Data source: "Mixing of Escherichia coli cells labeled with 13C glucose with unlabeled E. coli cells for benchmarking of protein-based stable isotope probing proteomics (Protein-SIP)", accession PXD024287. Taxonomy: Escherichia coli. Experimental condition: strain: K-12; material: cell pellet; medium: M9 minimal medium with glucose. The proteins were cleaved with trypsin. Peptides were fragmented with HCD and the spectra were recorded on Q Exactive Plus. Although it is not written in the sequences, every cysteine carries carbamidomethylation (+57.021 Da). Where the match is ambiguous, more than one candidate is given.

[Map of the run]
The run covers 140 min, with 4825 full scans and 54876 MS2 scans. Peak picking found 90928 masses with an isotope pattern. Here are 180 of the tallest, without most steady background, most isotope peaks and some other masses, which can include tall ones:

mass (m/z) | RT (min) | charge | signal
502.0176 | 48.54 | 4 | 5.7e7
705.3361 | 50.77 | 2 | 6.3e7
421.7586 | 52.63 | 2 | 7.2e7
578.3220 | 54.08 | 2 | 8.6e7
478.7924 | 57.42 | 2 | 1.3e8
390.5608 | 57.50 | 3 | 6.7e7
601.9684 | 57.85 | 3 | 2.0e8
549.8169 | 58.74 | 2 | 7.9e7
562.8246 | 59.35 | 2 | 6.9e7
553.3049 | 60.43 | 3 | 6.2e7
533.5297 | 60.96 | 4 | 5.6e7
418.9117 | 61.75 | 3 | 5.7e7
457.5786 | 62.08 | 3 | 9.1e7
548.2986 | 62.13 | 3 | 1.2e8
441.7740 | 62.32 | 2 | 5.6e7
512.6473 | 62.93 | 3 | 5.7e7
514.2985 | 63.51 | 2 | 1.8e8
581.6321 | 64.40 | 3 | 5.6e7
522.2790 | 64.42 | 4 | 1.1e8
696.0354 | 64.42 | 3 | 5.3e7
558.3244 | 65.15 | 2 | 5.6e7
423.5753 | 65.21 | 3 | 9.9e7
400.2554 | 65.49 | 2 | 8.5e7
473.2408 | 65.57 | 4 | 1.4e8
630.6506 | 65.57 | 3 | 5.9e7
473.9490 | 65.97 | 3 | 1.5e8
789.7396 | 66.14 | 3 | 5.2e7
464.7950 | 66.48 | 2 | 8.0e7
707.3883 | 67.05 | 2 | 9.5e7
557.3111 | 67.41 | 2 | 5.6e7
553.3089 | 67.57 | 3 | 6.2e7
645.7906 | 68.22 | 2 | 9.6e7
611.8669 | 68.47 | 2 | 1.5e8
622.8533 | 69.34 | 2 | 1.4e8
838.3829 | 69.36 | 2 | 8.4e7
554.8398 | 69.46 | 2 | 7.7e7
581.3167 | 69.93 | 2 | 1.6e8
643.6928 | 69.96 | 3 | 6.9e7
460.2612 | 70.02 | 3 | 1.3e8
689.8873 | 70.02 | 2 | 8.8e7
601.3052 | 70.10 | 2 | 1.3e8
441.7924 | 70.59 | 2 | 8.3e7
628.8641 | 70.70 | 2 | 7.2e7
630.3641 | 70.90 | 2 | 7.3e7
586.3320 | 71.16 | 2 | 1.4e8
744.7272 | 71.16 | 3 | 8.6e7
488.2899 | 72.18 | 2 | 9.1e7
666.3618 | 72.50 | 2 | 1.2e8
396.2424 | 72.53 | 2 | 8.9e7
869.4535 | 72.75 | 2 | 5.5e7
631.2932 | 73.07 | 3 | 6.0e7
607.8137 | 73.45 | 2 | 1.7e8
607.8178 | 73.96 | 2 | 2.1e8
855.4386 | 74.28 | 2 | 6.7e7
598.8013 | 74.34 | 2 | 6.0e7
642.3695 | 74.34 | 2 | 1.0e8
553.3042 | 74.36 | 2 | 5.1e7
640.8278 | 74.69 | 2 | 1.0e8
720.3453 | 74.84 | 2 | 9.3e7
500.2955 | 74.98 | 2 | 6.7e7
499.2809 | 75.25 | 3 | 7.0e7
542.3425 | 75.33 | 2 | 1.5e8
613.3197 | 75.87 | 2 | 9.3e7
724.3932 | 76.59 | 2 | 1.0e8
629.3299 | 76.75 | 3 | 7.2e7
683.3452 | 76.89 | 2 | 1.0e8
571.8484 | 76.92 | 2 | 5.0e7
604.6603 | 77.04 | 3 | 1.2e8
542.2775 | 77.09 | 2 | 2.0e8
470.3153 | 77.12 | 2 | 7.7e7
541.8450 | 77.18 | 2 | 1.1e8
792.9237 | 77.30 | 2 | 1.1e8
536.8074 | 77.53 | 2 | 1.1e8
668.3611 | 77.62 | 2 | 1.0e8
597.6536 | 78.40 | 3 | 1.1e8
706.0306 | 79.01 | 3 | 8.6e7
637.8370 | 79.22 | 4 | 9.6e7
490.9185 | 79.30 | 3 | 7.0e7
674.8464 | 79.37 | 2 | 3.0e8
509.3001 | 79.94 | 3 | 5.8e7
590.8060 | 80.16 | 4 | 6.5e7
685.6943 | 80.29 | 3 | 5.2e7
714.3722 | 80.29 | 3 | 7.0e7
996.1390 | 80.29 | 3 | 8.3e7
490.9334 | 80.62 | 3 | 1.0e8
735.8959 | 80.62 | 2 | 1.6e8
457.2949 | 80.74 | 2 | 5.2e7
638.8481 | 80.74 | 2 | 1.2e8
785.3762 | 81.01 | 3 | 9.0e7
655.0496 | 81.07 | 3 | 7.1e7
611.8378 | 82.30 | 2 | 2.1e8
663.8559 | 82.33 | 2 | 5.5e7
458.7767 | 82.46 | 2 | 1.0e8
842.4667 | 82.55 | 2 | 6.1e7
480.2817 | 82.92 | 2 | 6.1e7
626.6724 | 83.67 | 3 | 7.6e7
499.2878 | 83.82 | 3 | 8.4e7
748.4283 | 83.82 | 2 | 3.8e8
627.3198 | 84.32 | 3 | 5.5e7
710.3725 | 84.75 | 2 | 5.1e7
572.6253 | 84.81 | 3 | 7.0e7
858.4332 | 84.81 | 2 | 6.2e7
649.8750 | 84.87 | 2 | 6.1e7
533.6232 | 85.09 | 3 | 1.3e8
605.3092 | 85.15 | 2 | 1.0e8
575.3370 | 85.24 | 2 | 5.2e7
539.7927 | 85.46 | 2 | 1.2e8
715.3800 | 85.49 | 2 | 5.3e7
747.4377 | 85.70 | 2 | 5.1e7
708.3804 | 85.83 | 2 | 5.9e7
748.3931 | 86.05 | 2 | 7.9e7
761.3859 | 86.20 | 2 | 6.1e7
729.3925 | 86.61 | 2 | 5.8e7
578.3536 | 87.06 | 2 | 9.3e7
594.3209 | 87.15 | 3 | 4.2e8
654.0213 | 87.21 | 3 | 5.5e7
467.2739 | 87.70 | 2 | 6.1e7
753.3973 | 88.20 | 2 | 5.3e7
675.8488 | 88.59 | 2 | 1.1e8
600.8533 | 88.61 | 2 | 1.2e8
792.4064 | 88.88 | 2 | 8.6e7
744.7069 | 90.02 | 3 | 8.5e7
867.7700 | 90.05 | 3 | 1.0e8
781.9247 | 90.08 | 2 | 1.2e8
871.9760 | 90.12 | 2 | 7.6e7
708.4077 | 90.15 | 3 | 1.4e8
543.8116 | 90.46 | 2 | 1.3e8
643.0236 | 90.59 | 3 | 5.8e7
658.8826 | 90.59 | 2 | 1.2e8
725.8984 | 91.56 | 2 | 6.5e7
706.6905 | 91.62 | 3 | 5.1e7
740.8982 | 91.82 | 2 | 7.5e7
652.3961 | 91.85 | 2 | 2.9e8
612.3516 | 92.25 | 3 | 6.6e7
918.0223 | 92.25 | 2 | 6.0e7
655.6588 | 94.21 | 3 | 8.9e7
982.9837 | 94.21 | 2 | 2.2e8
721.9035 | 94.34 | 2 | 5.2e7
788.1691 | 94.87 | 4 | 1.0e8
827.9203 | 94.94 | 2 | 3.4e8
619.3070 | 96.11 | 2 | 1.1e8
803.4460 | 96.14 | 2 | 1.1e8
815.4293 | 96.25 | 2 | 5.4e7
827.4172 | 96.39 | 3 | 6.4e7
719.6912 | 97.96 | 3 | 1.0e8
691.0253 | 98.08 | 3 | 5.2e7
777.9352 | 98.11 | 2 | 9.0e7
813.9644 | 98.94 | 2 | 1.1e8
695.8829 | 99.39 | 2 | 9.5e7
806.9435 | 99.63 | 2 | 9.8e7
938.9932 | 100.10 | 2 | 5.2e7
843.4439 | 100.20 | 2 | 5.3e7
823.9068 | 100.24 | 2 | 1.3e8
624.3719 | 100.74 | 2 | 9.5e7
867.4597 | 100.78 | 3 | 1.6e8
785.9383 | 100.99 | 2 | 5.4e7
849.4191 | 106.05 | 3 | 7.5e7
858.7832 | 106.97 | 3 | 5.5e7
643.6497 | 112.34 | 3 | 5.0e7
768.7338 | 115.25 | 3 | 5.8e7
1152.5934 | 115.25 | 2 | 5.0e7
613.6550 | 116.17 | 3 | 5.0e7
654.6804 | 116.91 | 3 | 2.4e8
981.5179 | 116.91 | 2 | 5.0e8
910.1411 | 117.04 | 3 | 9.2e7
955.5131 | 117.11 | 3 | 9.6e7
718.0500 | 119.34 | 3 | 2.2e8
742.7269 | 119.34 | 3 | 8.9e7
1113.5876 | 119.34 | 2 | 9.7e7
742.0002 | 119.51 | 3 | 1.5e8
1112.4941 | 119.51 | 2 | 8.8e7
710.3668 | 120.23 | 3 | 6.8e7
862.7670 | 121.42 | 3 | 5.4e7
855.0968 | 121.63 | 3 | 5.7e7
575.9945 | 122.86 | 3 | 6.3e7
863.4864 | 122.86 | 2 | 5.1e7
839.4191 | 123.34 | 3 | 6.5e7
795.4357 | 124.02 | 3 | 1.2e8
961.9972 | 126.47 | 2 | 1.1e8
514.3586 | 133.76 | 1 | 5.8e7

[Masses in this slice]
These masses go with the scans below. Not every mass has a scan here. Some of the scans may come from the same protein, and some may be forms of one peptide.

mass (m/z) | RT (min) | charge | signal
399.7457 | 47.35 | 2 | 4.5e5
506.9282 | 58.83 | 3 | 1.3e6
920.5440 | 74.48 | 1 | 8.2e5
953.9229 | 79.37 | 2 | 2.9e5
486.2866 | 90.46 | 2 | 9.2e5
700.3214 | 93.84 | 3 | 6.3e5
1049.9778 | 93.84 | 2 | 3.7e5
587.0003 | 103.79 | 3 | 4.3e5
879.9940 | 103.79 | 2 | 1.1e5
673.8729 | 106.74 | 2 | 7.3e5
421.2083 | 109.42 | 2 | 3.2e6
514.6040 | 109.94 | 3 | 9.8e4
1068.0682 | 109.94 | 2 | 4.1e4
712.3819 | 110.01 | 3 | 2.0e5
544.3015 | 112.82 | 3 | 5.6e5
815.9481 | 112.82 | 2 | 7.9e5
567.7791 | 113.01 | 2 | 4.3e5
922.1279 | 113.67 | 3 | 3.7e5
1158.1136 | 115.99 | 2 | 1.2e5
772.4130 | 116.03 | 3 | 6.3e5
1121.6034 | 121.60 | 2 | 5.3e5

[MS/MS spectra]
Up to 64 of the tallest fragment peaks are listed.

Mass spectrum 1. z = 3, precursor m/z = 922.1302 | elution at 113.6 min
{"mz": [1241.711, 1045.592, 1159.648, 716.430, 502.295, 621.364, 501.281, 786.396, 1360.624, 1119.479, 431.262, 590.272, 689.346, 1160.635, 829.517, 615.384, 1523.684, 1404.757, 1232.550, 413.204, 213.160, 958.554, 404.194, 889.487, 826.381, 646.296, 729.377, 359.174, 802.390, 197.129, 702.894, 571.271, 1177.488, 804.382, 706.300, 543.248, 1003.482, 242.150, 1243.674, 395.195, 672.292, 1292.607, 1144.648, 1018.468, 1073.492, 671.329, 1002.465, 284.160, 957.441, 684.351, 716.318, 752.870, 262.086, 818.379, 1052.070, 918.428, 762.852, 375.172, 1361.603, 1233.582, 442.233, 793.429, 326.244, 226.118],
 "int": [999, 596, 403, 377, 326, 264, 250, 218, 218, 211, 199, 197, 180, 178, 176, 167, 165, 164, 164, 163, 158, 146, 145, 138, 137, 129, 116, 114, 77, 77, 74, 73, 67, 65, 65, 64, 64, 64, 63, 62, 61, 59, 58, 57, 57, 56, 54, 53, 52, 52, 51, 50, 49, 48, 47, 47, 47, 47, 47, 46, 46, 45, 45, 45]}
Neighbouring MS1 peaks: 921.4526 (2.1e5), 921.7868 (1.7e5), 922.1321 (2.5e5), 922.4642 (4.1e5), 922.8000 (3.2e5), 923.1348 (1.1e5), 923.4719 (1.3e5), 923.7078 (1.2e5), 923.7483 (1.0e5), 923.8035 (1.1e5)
Potential peptides:
* GAAGFWVEN(deam)GEIQYPVSEITIAGNLK, probability 0.95
Annotated peaks: int. PV = 197.129, int. IQ = 242.150, int. PVS = 284.160, b5 = 404.194, int. PVSE = 413.204, y4 = 431.262, y5 = 502.295, b6 = 590.272, y6 = 615.384, y12++ = 621.364, b7-H2O = 671.329, b7 = 689.346, y13++ = 702.894, y7 = 716.430, b8 = 818.379, y8 = 829.517, y9 = 958.554, y10 = 1045.592, b11 = 1119.479, y11 = 1144.648, b12 = 1232.550, y12 = 1241.711, b13 = 1360.624, y13 = 1404.757, b14 = 1523.684

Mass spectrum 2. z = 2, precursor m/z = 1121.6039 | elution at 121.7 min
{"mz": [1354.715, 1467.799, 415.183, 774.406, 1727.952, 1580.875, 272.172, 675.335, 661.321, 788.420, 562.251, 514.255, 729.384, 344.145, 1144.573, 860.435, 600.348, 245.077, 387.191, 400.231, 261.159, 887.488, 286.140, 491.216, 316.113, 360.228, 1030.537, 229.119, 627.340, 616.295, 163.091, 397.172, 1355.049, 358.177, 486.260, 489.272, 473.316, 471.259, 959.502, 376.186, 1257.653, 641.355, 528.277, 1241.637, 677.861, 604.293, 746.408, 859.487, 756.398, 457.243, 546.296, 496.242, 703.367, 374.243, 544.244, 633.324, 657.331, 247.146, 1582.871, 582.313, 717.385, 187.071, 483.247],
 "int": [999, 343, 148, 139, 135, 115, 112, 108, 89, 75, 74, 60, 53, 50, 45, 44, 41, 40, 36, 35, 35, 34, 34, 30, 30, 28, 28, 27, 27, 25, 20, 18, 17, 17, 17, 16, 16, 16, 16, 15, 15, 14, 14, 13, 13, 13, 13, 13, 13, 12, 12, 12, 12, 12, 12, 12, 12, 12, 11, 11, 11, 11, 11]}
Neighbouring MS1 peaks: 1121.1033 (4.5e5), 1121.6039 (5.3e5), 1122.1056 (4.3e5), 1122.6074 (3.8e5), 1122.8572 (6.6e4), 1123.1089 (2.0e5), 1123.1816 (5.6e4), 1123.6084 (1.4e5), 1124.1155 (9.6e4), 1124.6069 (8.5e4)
Potential peptides:
* VADEVFILPLNAVMESLQPR via the M+1 peak, probability 0.99
Annotated peaks: int. AD = 187.071, int. EV = 229.119, int. DE = 245.077, int. VF = 247.146, int. FI = 261.159, y2 = 272.172, b3 = 286.140, int. ADE = 316.113, int. DEV = 344.145, int. EVF-H2O = 358.177, int. VFI = 360.228, int. FIL = 374.243, int. EVF = 376.186, a4 = 387.191, b4-H2O = 397.172, y3 = 400.231, b4 = 415.183, int. VFIL = 473.316, a5 = 486.260, int. EVFI = 489.272, int. DEVF = 491.216, b5-H2O = 496.242, b5 = 514.255, y5 = 600.348, a6 = 633.324, b6 = 661.321, y12++ = 677.861, y6 = 729.384, a7 = 746.408, b7-H2O = 756.398, b7 = 774.406, a8 = 859.487, y7 = 860.435, b8 = 887.488, y8 = 959.502, y9 = 1030.537, y10 = 1144.573, y11 = 1257.653, y12 = 1354.715, y13 = 1467.799, y14 = 1580.875, y15 = 1727.952

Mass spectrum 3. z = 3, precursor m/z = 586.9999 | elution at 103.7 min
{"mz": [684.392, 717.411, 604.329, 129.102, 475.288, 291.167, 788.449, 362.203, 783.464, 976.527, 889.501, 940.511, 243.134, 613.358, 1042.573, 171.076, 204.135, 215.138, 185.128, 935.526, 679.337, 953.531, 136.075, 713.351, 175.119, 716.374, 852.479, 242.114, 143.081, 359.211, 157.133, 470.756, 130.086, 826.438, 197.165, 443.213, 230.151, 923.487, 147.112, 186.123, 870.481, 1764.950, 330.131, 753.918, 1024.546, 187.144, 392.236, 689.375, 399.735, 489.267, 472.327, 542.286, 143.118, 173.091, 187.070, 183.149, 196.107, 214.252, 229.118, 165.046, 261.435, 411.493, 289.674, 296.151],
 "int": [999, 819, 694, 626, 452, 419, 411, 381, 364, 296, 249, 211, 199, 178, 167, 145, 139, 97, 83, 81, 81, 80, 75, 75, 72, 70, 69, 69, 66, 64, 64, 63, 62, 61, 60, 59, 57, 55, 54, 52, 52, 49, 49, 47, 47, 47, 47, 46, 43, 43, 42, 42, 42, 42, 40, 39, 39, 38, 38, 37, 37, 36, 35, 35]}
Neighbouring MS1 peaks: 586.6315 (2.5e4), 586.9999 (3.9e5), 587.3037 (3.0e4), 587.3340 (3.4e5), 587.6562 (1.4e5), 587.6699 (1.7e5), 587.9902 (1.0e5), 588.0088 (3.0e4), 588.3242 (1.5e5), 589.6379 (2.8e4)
Potential peptides:
* KILEEAVSTALELASGK, probability 0.99
Annotated peaks: y1-H2O = 129.102, y1-NH3 = 130.086, y1 = 147.112, int. AL-CO = 157.133, y4-NH3++ = 173.091, int. AL = 185.128, y2-H2O = 186.123, y2 = 204.135, int. LE-CO = 215.138, int. LE = 243.134, y3 = 291.167, int. EEA = 330.131, y7++ = 359.211, y4 = 362.203, b7++ = 392.236, int. LEEA = 443.213, y5 = 475.288, y6 = 604.329, b5 = 613.358, b6 = 684.392, y7 = 717.411, b7 = 783.464, y8 = 788.449, b8-H2O = 852.479, b8 = 870.481, y9 = 889.501, b9-H2O = 953.531, y10 = 976.527, b10 = 1042.573

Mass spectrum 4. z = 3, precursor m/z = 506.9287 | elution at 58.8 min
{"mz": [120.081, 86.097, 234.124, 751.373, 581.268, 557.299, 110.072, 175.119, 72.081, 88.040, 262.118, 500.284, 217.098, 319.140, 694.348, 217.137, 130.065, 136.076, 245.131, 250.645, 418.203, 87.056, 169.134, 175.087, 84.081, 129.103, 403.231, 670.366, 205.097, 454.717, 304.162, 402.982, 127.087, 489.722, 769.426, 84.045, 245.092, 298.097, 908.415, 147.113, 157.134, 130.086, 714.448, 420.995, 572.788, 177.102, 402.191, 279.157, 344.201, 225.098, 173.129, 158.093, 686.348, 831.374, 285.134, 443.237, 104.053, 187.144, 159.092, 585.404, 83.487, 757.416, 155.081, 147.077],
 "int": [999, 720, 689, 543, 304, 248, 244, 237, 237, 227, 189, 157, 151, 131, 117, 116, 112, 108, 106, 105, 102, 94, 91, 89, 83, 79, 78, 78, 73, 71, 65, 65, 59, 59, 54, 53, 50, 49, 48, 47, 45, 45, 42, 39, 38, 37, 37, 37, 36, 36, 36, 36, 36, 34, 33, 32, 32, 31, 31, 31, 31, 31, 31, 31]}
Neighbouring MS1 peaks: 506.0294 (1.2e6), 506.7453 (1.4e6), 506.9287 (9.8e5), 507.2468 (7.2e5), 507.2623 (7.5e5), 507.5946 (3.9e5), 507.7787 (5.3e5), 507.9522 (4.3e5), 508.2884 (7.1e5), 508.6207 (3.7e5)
Potential peptides:
* FGAVHSYSIGPVER, probability 0.99
Annotated peaks: V immonium = 72.081, E-H2O immonium = 84.045, L/I immonium = 86.097, H immonium = 110.072, F immonium = 120.081, int. GP-CO = 127.087, Y immonium = 136.076, int. GP = 155.081, y1-NH3 = 158.093, y1 = 175.119, a2 = 177.102, b2 = 205.097, int. HS = 225.098, y4++ = 250.645, y5++ = 279.157, y2 = 304.162, y3 = 403.231, y4 = 500.284, y5 = 557.299, y10++ = 572.788, y13++ = 686.348, y7 = 757.416, b8-H2O = 831.374
Likely interfering peptide: NFGLYNER, charge 2, m/z 506.75; its peaks: b2 = 262.118, b3 = 319.140, y3 = 418.203, y4 = 581.268, y5 = 694.348, y6 = 751.373

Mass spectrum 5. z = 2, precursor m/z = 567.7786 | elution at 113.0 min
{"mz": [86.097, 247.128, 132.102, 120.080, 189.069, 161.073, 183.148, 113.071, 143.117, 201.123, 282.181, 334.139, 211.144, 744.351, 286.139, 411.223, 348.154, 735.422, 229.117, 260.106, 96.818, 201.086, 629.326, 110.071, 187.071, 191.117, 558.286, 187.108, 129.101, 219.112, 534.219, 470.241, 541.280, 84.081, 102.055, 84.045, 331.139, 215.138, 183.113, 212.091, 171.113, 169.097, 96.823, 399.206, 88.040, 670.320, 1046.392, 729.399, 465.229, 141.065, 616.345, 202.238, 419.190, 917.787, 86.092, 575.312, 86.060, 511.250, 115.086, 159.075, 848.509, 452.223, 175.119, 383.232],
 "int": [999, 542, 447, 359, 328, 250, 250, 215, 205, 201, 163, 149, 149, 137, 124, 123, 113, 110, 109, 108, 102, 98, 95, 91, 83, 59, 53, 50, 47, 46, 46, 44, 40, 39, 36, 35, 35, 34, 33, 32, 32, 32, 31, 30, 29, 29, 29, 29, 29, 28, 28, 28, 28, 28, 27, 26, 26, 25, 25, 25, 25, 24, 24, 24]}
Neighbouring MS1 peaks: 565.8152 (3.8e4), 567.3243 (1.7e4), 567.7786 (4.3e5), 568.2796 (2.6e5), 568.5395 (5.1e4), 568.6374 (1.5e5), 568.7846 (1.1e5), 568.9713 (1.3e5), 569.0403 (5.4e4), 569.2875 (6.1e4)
Potential peptides:
* GMAPIAEFADL, probability 0.99
Annotated peaks: E-H2O immonium = 84.045, L/I immonium = 86.097, D immonium = 88.040, E immonium = 102.055, F immonium = 120.080, y1 = 132.102, int. AD-CO = 159.075, a2 = 161.073, int. AP = 169.097, int. PI-CO = 183.148, int. AD = 187.071, b2 = 189.069, int. FA-CO = 191.117, int. AE = 201.086, int. PI = 211.144, int. FA = 219.112, y2-H2O = 229.117, y2 = 247.128, b3 = 260.106, int. API = 282.181, int. FAD = 334.139, int. AEF = 348.154, int. PIAE = 411.223, int. AEFA = 419.190, y4 = 465.229, b5 = 470.241, b6 = 541.280, int. PIAEF = 558.286, int. PIAEFA = 629.326, b7 = 670.320

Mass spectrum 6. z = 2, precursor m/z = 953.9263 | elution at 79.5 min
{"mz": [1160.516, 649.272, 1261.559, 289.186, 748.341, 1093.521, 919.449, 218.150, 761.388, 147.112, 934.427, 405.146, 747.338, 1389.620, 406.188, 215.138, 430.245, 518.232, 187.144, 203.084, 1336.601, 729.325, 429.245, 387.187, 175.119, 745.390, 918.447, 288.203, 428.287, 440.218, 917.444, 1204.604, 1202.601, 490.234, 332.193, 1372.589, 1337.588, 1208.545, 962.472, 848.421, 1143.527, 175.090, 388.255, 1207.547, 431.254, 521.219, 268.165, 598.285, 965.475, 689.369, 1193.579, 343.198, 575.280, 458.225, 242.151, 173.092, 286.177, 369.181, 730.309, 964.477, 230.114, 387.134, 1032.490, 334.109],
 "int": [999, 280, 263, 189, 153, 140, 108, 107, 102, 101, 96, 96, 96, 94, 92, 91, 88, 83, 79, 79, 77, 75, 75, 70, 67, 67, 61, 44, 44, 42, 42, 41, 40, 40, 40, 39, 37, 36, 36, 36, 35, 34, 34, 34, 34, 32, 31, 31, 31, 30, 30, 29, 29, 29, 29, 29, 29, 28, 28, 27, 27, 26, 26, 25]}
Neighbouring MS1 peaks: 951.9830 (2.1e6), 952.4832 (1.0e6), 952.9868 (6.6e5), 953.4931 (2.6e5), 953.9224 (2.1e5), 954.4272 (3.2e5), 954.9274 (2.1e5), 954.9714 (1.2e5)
Potential peptides:
* AMSDLQTPEWVGADCAR, probability 0.99
Annotated peaks: a2 = 175.090, y1 = 175.119, b2 = 203.084, int. QT = 230.114, int. LQ = 242.151, int. MSD = 334.109, int. LQT = 343.198, b4-H2O = 387.134, b4 = 405.146, y3 = 406.188, int. DLQT = 458.225, a5 = 490.234, b5 = 518.232, y4 = 521.219, y6 = 649.272, b7-H2O = 729.325, b7-NH3 = 730.309, b7 = 747.338, y7 = 748.341, y8 = 934.427, y10 = 1160.516, y11 = 1261.559, y12-NH3 = 1372.589, y12 = 1389.620

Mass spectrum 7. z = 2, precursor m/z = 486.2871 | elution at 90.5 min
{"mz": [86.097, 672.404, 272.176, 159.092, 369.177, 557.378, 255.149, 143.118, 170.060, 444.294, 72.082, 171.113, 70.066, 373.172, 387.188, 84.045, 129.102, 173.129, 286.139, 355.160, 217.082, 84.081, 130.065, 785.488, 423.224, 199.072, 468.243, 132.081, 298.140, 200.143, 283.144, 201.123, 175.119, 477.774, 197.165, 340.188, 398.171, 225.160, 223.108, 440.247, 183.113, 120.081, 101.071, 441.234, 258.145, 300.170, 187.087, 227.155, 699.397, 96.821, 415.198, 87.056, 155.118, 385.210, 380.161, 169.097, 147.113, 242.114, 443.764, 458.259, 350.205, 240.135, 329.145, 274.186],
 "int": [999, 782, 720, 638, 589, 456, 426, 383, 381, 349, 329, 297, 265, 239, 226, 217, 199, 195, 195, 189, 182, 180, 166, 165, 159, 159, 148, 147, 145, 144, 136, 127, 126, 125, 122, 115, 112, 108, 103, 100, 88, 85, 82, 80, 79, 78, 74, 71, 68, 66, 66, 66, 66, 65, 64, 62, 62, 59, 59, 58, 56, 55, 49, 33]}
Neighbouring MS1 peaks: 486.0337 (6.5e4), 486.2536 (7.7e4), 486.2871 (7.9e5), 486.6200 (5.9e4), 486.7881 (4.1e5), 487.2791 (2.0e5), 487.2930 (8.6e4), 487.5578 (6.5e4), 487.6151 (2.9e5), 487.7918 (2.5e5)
Potential peptides:
* WLDLGIVR, probability 0.99
Annotated peaks: V immonium = 72.082, L/I immonium = 86.097, W immonium = 159.092, y1 = 175.119, a2 = 272.176, y2 = 274.186, int. DLG = 286.139, b2 = 300.170, b3 = 415.198, y4 = 444.294, p-NH3++ = 477.774, y5 = 557.378, y6 = 672.404, y7 = 785.488

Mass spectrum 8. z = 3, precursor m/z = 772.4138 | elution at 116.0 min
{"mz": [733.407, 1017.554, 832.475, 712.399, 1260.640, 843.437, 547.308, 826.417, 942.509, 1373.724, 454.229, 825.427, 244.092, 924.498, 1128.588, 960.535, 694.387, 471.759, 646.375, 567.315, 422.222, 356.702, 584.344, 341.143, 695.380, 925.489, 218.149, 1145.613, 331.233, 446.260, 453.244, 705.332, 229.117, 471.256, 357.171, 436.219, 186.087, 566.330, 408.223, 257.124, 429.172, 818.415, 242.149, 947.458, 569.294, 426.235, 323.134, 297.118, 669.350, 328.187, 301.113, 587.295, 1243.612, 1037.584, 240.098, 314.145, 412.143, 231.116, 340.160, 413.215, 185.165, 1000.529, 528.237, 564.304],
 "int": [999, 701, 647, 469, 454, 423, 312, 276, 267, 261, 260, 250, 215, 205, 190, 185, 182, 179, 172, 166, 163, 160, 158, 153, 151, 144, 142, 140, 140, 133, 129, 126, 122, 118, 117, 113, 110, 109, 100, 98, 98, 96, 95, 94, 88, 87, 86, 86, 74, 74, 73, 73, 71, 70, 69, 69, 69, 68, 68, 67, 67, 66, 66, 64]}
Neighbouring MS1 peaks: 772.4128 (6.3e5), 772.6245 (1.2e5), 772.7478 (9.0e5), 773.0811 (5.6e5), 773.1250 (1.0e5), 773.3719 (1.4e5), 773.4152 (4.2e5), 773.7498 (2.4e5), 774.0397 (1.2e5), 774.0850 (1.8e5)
Potential peptides:
* QQTILQMVIDQGQVSVTDLAK, probability 0.99
Annotated peaks: int. QG = 186.087, y2 = 218.149, int. ID = 229.117, int. MV = 231.116, b2-NH3 = 240.098, int. LQ = 242.149, int. DQ = 244.092, b2 = 257.124, int. DQG = 301.113, int. QGQ = 314.145, int. VID = 328.187, y3 = 331.233, b3-H2O = 340.160, b3-NH3 = 341.143, int. QGQV = 413.215, int. DQGQ = 429.172, y4 = 446.260, b4-H2O = 453.244, b4-NH3 = 454.229, b4 = 471.256, y5 = 547.308, y11-H2O++ = 564.304, b5-H2O = 566.330, b5-NH3 = 567.315, b5 = 584.344, y6 = 646.375, b6-H2O = 694.387, b6 = 712.399, y7 = 733.407, b7-H2O = 825.427, b7-NH3 = 826.417, y8 = 832.475, b7 = 843.437, b8-H2O = 924.498, b8 = 942.509, y9 = 960.535, y10-NH3 = 1000.529, y10 = 1017.554, b9-H2O = 1037.584, y11-NH3 = 1128.588, y11 = 1145.613, y12-NH3 = 1243.612, y12 = 1260.640, y13 = 1373.724

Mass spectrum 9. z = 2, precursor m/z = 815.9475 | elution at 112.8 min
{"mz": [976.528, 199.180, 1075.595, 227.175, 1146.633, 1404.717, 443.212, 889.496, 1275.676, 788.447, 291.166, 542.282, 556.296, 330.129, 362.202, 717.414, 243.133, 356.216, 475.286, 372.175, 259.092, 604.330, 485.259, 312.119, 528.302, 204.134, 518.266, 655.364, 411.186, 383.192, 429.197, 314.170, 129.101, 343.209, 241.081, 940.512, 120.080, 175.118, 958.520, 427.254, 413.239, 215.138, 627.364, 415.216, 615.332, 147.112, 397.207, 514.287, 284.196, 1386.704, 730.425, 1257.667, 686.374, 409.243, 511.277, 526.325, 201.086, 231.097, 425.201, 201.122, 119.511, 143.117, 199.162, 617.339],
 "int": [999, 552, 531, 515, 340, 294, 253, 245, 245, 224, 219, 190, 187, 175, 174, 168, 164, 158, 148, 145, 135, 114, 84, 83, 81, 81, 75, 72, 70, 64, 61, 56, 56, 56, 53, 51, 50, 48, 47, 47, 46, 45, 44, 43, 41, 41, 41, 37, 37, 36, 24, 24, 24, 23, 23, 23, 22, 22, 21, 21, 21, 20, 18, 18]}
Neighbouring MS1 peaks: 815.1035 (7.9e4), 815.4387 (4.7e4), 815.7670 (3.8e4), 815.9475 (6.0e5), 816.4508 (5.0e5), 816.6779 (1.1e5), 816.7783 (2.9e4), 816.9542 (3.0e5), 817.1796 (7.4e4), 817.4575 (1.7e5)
Relative to scan 3, the neutral mass is about 128.10 Da lighter. Recurring here: scan 3's y3, y4, y5, y6, y7, y8, y9 and y10. Moved by the same mass: that scan's b5 to 485.259 (b4 here), b6 to 556.296 (b5 here), b7 to 655.364 (b6 here).
Potential peptides:
* ILEEAVSTALELASGK, probability 0.99
Annotated peaks: y1-H2O = 129.101, y1 = 147.112, a2 = 199.180, int. EA = 201.086, y2 = 204.134, int. LE-CO = 215.138, b2 = 227.175, int. EE-CO = 231.097, int. EE-H2O = 241.081, int. LE = 243.133, int. EE = 259.092, y3 = 291.166, int. EEA-H2O = 312.119, int. ALE = 314.170, int. EEA = 330.129, b3 = 356.216, y4 = 362.202, int. LEE = 372.175, int. TALE = 415.216, int. ALEL = 427.254, int. EEAV = 429.197, int. LEEA = 443.212, y5 = 475.286, b4 = 485.259, a5 = 528.302, b5 = 556.296, y6 = 604.330, b6 = 655.364, y7 = 717.414, y8 = 788.447, y9 = 889.496, y10-H2O = 958.520, y10 = 976.528, y11 = 1075.595, y12 = 1146.633, y13-H2O = 1257.667, y13 = 1275.676, y14-H2O = 1386.704, y14 = 1404.717

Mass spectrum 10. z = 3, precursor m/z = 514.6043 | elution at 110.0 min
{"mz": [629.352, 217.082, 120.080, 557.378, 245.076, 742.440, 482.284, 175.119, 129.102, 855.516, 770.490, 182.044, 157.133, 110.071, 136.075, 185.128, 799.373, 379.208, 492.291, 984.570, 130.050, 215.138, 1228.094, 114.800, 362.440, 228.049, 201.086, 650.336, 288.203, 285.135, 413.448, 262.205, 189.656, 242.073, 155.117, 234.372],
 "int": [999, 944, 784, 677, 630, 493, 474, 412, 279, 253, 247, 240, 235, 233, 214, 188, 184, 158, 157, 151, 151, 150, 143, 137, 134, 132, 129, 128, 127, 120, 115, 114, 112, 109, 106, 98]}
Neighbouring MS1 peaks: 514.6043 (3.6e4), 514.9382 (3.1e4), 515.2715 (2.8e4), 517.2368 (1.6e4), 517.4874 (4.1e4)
Potential peptides: no reliable match

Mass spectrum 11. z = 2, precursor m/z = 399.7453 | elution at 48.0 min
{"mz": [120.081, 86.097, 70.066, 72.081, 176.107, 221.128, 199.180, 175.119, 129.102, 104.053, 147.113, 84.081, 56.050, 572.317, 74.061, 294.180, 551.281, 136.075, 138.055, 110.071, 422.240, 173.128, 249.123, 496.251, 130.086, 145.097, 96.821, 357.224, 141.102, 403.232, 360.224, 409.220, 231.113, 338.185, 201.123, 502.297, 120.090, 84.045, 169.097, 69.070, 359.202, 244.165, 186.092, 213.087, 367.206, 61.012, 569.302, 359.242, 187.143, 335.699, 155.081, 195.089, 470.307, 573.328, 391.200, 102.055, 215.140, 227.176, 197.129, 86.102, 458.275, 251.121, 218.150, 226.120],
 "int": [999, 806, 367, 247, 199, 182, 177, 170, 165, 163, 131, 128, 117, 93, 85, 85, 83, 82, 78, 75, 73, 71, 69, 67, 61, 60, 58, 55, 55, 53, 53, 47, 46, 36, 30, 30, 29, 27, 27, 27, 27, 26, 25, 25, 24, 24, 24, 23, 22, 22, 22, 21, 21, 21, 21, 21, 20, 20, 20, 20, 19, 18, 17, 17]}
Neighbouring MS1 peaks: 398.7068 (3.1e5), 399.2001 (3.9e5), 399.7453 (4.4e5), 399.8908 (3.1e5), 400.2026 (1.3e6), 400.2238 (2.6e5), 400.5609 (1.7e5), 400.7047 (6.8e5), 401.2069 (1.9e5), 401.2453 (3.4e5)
Potential peptides:
* ILNVSPR, probability 0.90
Annotated peaks: P immonium = 70.066, V immonium = 72.081, L/I immonium = 86.097, y1 = 175.119, a2 = 199.180, y4-NH3++ = 221.128, b2 = 227.176, y3 = 359.202, y4 = 458.275, y5 = 572.317

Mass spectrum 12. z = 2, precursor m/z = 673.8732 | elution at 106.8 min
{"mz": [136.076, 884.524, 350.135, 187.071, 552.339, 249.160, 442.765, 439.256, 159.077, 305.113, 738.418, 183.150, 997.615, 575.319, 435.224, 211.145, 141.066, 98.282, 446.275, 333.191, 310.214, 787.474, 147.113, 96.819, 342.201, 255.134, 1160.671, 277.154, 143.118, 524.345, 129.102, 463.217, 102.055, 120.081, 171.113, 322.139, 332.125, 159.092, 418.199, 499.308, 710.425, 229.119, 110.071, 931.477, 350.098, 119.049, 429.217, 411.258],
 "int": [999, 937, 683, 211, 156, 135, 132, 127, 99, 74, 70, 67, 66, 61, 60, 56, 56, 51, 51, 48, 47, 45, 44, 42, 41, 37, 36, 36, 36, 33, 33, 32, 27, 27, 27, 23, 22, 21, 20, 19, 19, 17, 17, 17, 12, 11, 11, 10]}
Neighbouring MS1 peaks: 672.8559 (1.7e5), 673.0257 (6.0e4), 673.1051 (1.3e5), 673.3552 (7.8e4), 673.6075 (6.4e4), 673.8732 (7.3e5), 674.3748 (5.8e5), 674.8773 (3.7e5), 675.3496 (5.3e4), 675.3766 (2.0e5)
Potential peptides:
* GEYLPIVELWK, probability 0.99
Annotated peaks: E immonium = 102.055, y1-H2O = 129.102, Y immonium = 136.076, y1 = 147.113, a2 = 159.077, W immonium = 159.092, int. LP-CO = 183.150, b2 = 187.071, int. LP = 211.145, int. VE = 229.119, int. YL-CO = 249.160, int. YL = 277.154, int. PIV = 310.214, a3 = 322.139, b3-H2O = 332.125, y2 = 333.191, int. IVE = 342.201, b3 = 350.135, int. ELW = 429.217, a4 = 435.224, int. PIVE = 439.256, y7++ = 442.765, y3 = 446.275, b4 = 463.217, y8++ = 499.308, int. PIVEL = 552.339, y4 = 575.319, int. PIVELW = 738.418, y6 = 787.474, y7 = 884.524, y8 = 997.615, y9 = 1160.671

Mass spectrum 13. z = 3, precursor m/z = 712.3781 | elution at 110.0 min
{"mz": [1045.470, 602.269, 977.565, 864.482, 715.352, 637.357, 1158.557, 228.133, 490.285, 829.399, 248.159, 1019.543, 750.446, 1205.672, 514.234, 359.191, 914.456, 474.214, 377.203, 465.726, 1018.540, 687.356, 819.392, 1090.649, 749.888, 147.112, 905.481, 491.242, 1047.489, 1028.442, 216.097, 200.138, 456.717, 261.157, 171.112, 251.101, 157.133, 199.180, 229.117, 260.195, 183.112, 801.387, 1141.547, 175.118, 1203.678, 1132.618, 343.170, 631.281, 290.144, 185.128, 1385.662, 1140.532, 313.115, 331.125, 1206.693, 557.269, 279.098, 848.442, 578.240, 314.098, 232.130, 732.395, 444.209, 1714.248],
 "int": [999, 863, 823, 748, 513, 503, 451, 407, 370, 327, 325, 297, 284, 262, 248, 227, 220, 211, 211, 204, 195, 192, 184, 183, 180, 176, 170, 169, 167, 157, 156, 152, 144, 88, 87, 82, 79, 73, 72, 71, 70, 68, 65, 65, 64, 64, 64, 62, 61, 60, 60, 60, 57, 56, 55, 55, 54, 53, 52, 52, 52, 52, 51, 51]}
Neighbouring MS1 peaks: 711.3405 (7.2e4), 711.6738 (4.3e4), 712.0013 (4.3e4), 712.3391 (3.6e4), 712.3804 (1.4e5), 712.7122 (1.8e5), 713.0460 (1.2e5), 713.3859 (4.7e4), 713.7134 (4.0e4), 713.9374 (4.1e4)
Potential peptides:
* RGEMQLNTDIINLFLETK, probability 0.99
Annotated peaks: y1 = 147.112, int. LN-CO = 200.138, int. NT = 216.097, int. LN = 228.133, int. DI = 229.117, y2 = 248.159, int. LF = 261.157, int. NTD-H2O = 313.115, int. NTD = 331.125, b3 = 343.170, y3-H2O = 359.191, y3 = 377.203, int. LNTD = 444.209, b8-H2O++ = 456.717, b8++ = 465.726, b4 = 474.214, y4 = 490.285, b9-H2O++ = 514.234, b5 = 602.269, y5 = 637.357, a6 = 687.356, b6 = 715.352, b13++ = 749.888, y6 = 750.446, b7 = 829.399, y7 = 864.482, y8 = 977.565, b9-NH3 = 1028.442, b9 = 1045.470, y9 = 1090.649, b10-H2O = 1140.532, b10 = 1158.557, y10 = 1205.672, b12 = 1385.662

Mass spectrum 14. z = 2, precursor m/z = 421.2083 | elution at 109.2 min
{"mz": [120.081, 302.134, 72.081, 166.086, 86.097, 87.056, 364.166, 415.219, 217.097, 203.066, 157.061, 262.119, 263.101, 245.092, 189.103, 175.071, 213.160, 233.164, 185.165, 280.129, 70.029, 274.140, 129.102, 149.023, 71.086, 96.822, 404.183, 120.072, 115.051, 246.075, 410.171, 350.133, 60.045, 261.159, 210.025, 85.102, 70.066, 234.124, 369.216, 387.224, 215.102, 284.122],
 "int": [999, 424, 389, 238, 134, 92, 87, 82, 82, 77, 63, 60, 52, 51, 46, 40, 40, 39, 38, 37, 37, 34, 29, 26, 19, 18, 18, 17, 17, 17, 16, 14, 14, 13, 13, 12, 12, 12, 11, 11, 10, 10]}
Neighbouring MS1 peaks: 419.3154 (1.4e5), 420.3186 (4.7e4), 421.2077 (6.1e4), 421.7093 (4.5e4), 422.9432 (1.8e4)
Potential peptides: unknown

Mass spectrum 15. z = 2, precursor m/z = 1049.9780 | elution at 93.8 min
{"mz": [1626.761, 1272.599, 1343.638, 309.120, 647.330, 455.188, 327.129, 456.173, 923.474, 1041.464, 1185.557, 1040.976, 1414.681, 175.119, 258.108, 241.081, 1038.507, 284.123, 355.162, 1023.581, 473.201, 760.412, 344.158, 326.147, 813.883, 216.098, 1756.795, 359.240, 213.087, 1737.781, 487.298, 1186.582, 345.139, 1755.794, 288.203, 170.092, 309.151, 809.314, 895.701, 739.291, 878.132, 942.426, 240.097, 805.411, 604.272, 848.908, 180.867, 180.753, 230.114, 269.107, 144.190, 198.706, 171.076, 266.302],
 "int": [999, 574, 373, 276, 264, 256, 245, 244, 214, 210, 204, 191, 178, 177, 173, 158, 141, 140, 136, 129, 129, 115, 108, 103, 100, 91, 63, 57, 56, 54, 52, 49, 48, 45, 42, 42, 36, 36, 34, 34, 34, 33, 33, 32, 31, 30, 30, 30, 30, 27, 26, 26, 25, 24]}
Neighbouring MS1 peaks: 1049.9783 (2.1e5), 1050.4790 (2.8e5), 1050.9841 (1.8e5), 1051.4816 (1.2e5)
Potential peptides:
* QSQEPDAASFDYICQALR, probability 0.99
Annotated peaks: y1 = 175.119, int. PD = 213.087, b2 = 216.098, int. AAS = 230.114, int. QE-H2O = 240.097, int. QE = 258.108, int. PDA = 284.123, y2 = 288.203, b3-H2O = 326.147, b3-NH3 = 327.129, b3 = 344.158, int. SQE = 345.139, int. QEP = 355.162, y3 = 359.240, b4-H2O = 455.188, b4-NH3 = 456.173, b4 = 473.201, y4 = 487.298, y5 = 647.330, b7-NH3 = 739.291, y6 = 760.412, y14++ = 813.883, y7 = 923.474, y16++ = 942.426, y8 = 1038.507, p-H2O++ = 1040.976, p-NH3++ = 1041.464, y9 = 1185.557, y10 = 1272.599, y11 = 1343.638, y12 = 1414.681, y14 = 1626.761, y15-H2O = 1737.781, y15 = 1755.794, y15 isotope = 1756.795

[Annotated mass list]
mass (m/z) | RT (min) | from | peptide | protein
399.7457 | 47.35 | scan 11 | ILNVSPR | ycdX
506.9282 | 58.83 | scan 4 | FGAVHSYSIGPVER | yciT
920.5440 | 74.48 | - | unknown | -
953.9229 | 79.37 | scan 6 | AMSDLQTPEWVGADCAR | pmbA
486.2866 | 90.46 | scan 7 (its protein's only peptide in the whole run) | WLDLGIVR | mrdB (rests on one peptide)
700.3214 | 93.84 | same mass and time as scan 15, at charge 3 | QSQEPDAASFDYICQALR | cheA
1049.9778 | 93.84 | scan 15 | QSQEPDAASFDYICQALR | cheA
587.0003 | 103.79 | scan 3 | KILEEAVSTALELASGK | pmbA
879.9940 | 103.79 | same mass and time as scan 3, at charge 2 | KILEEAVSTALELASGK | pmbA
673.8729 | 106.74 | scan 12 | GEYLPIVELWK | cheA
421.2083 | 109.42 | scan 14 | unknown | -
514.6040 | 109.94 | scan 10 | unknown | -
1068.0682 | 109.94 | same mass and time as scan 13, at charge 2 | RGEMQLNTDIINLFLETK | cheA
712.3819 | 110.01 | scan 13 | RGEMQLNTDIINLFLETK | cheA
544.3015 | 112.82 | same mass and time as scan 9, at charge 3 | ILEEAVSTALELASGK | pmbA
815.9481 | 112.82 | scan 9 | ILEEAVSTALELASGK | pmbA
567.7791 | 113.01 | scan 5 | GMAPIAEFADL | ycdX
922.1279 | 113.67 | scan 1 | GAAGFWVEN(deam)GEIQYPVSEITIAGNLK | pmbA
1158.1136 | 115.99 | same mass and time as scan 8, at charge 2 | QQTILQMVIDQGQVSVTDLAK | yciT
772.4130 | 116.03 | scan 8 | QQTILQMVIDQGQVSVTDLAK | yciT
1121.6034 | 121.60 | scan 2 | VADEVFILPLNAVMESLQPR via the M+1 peak | cheA

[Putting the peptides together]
- Scans 1, 3, 6 and 9: 4 peptides of Metalloprotease PmbA (pmbA, P0AFK1). These scans cover residues 16-32, 212-228 and 391-416 of its 450 residues.
- Scans 2, 12, 13 and 15: 4 peptides of Chemotaxis protein CheA (cheA, P07363). These scans cover residues 78-95, 107-124, 519-538 and 556-566 of its 654 residues.
- Scans 4 and 8: 2 peptides of Uncharacterized HTH-type transcriptional regulator YciT (yciT, P76034). These scans cover residues 5-25 and 206-219 of its 249 residues.
- Scans 5 and 11: 2 peptides of Probable phosphatase YcdX (ycdX, Q8X9J6). These scans cover residues 219-225 and 235-245 of its 245 residues.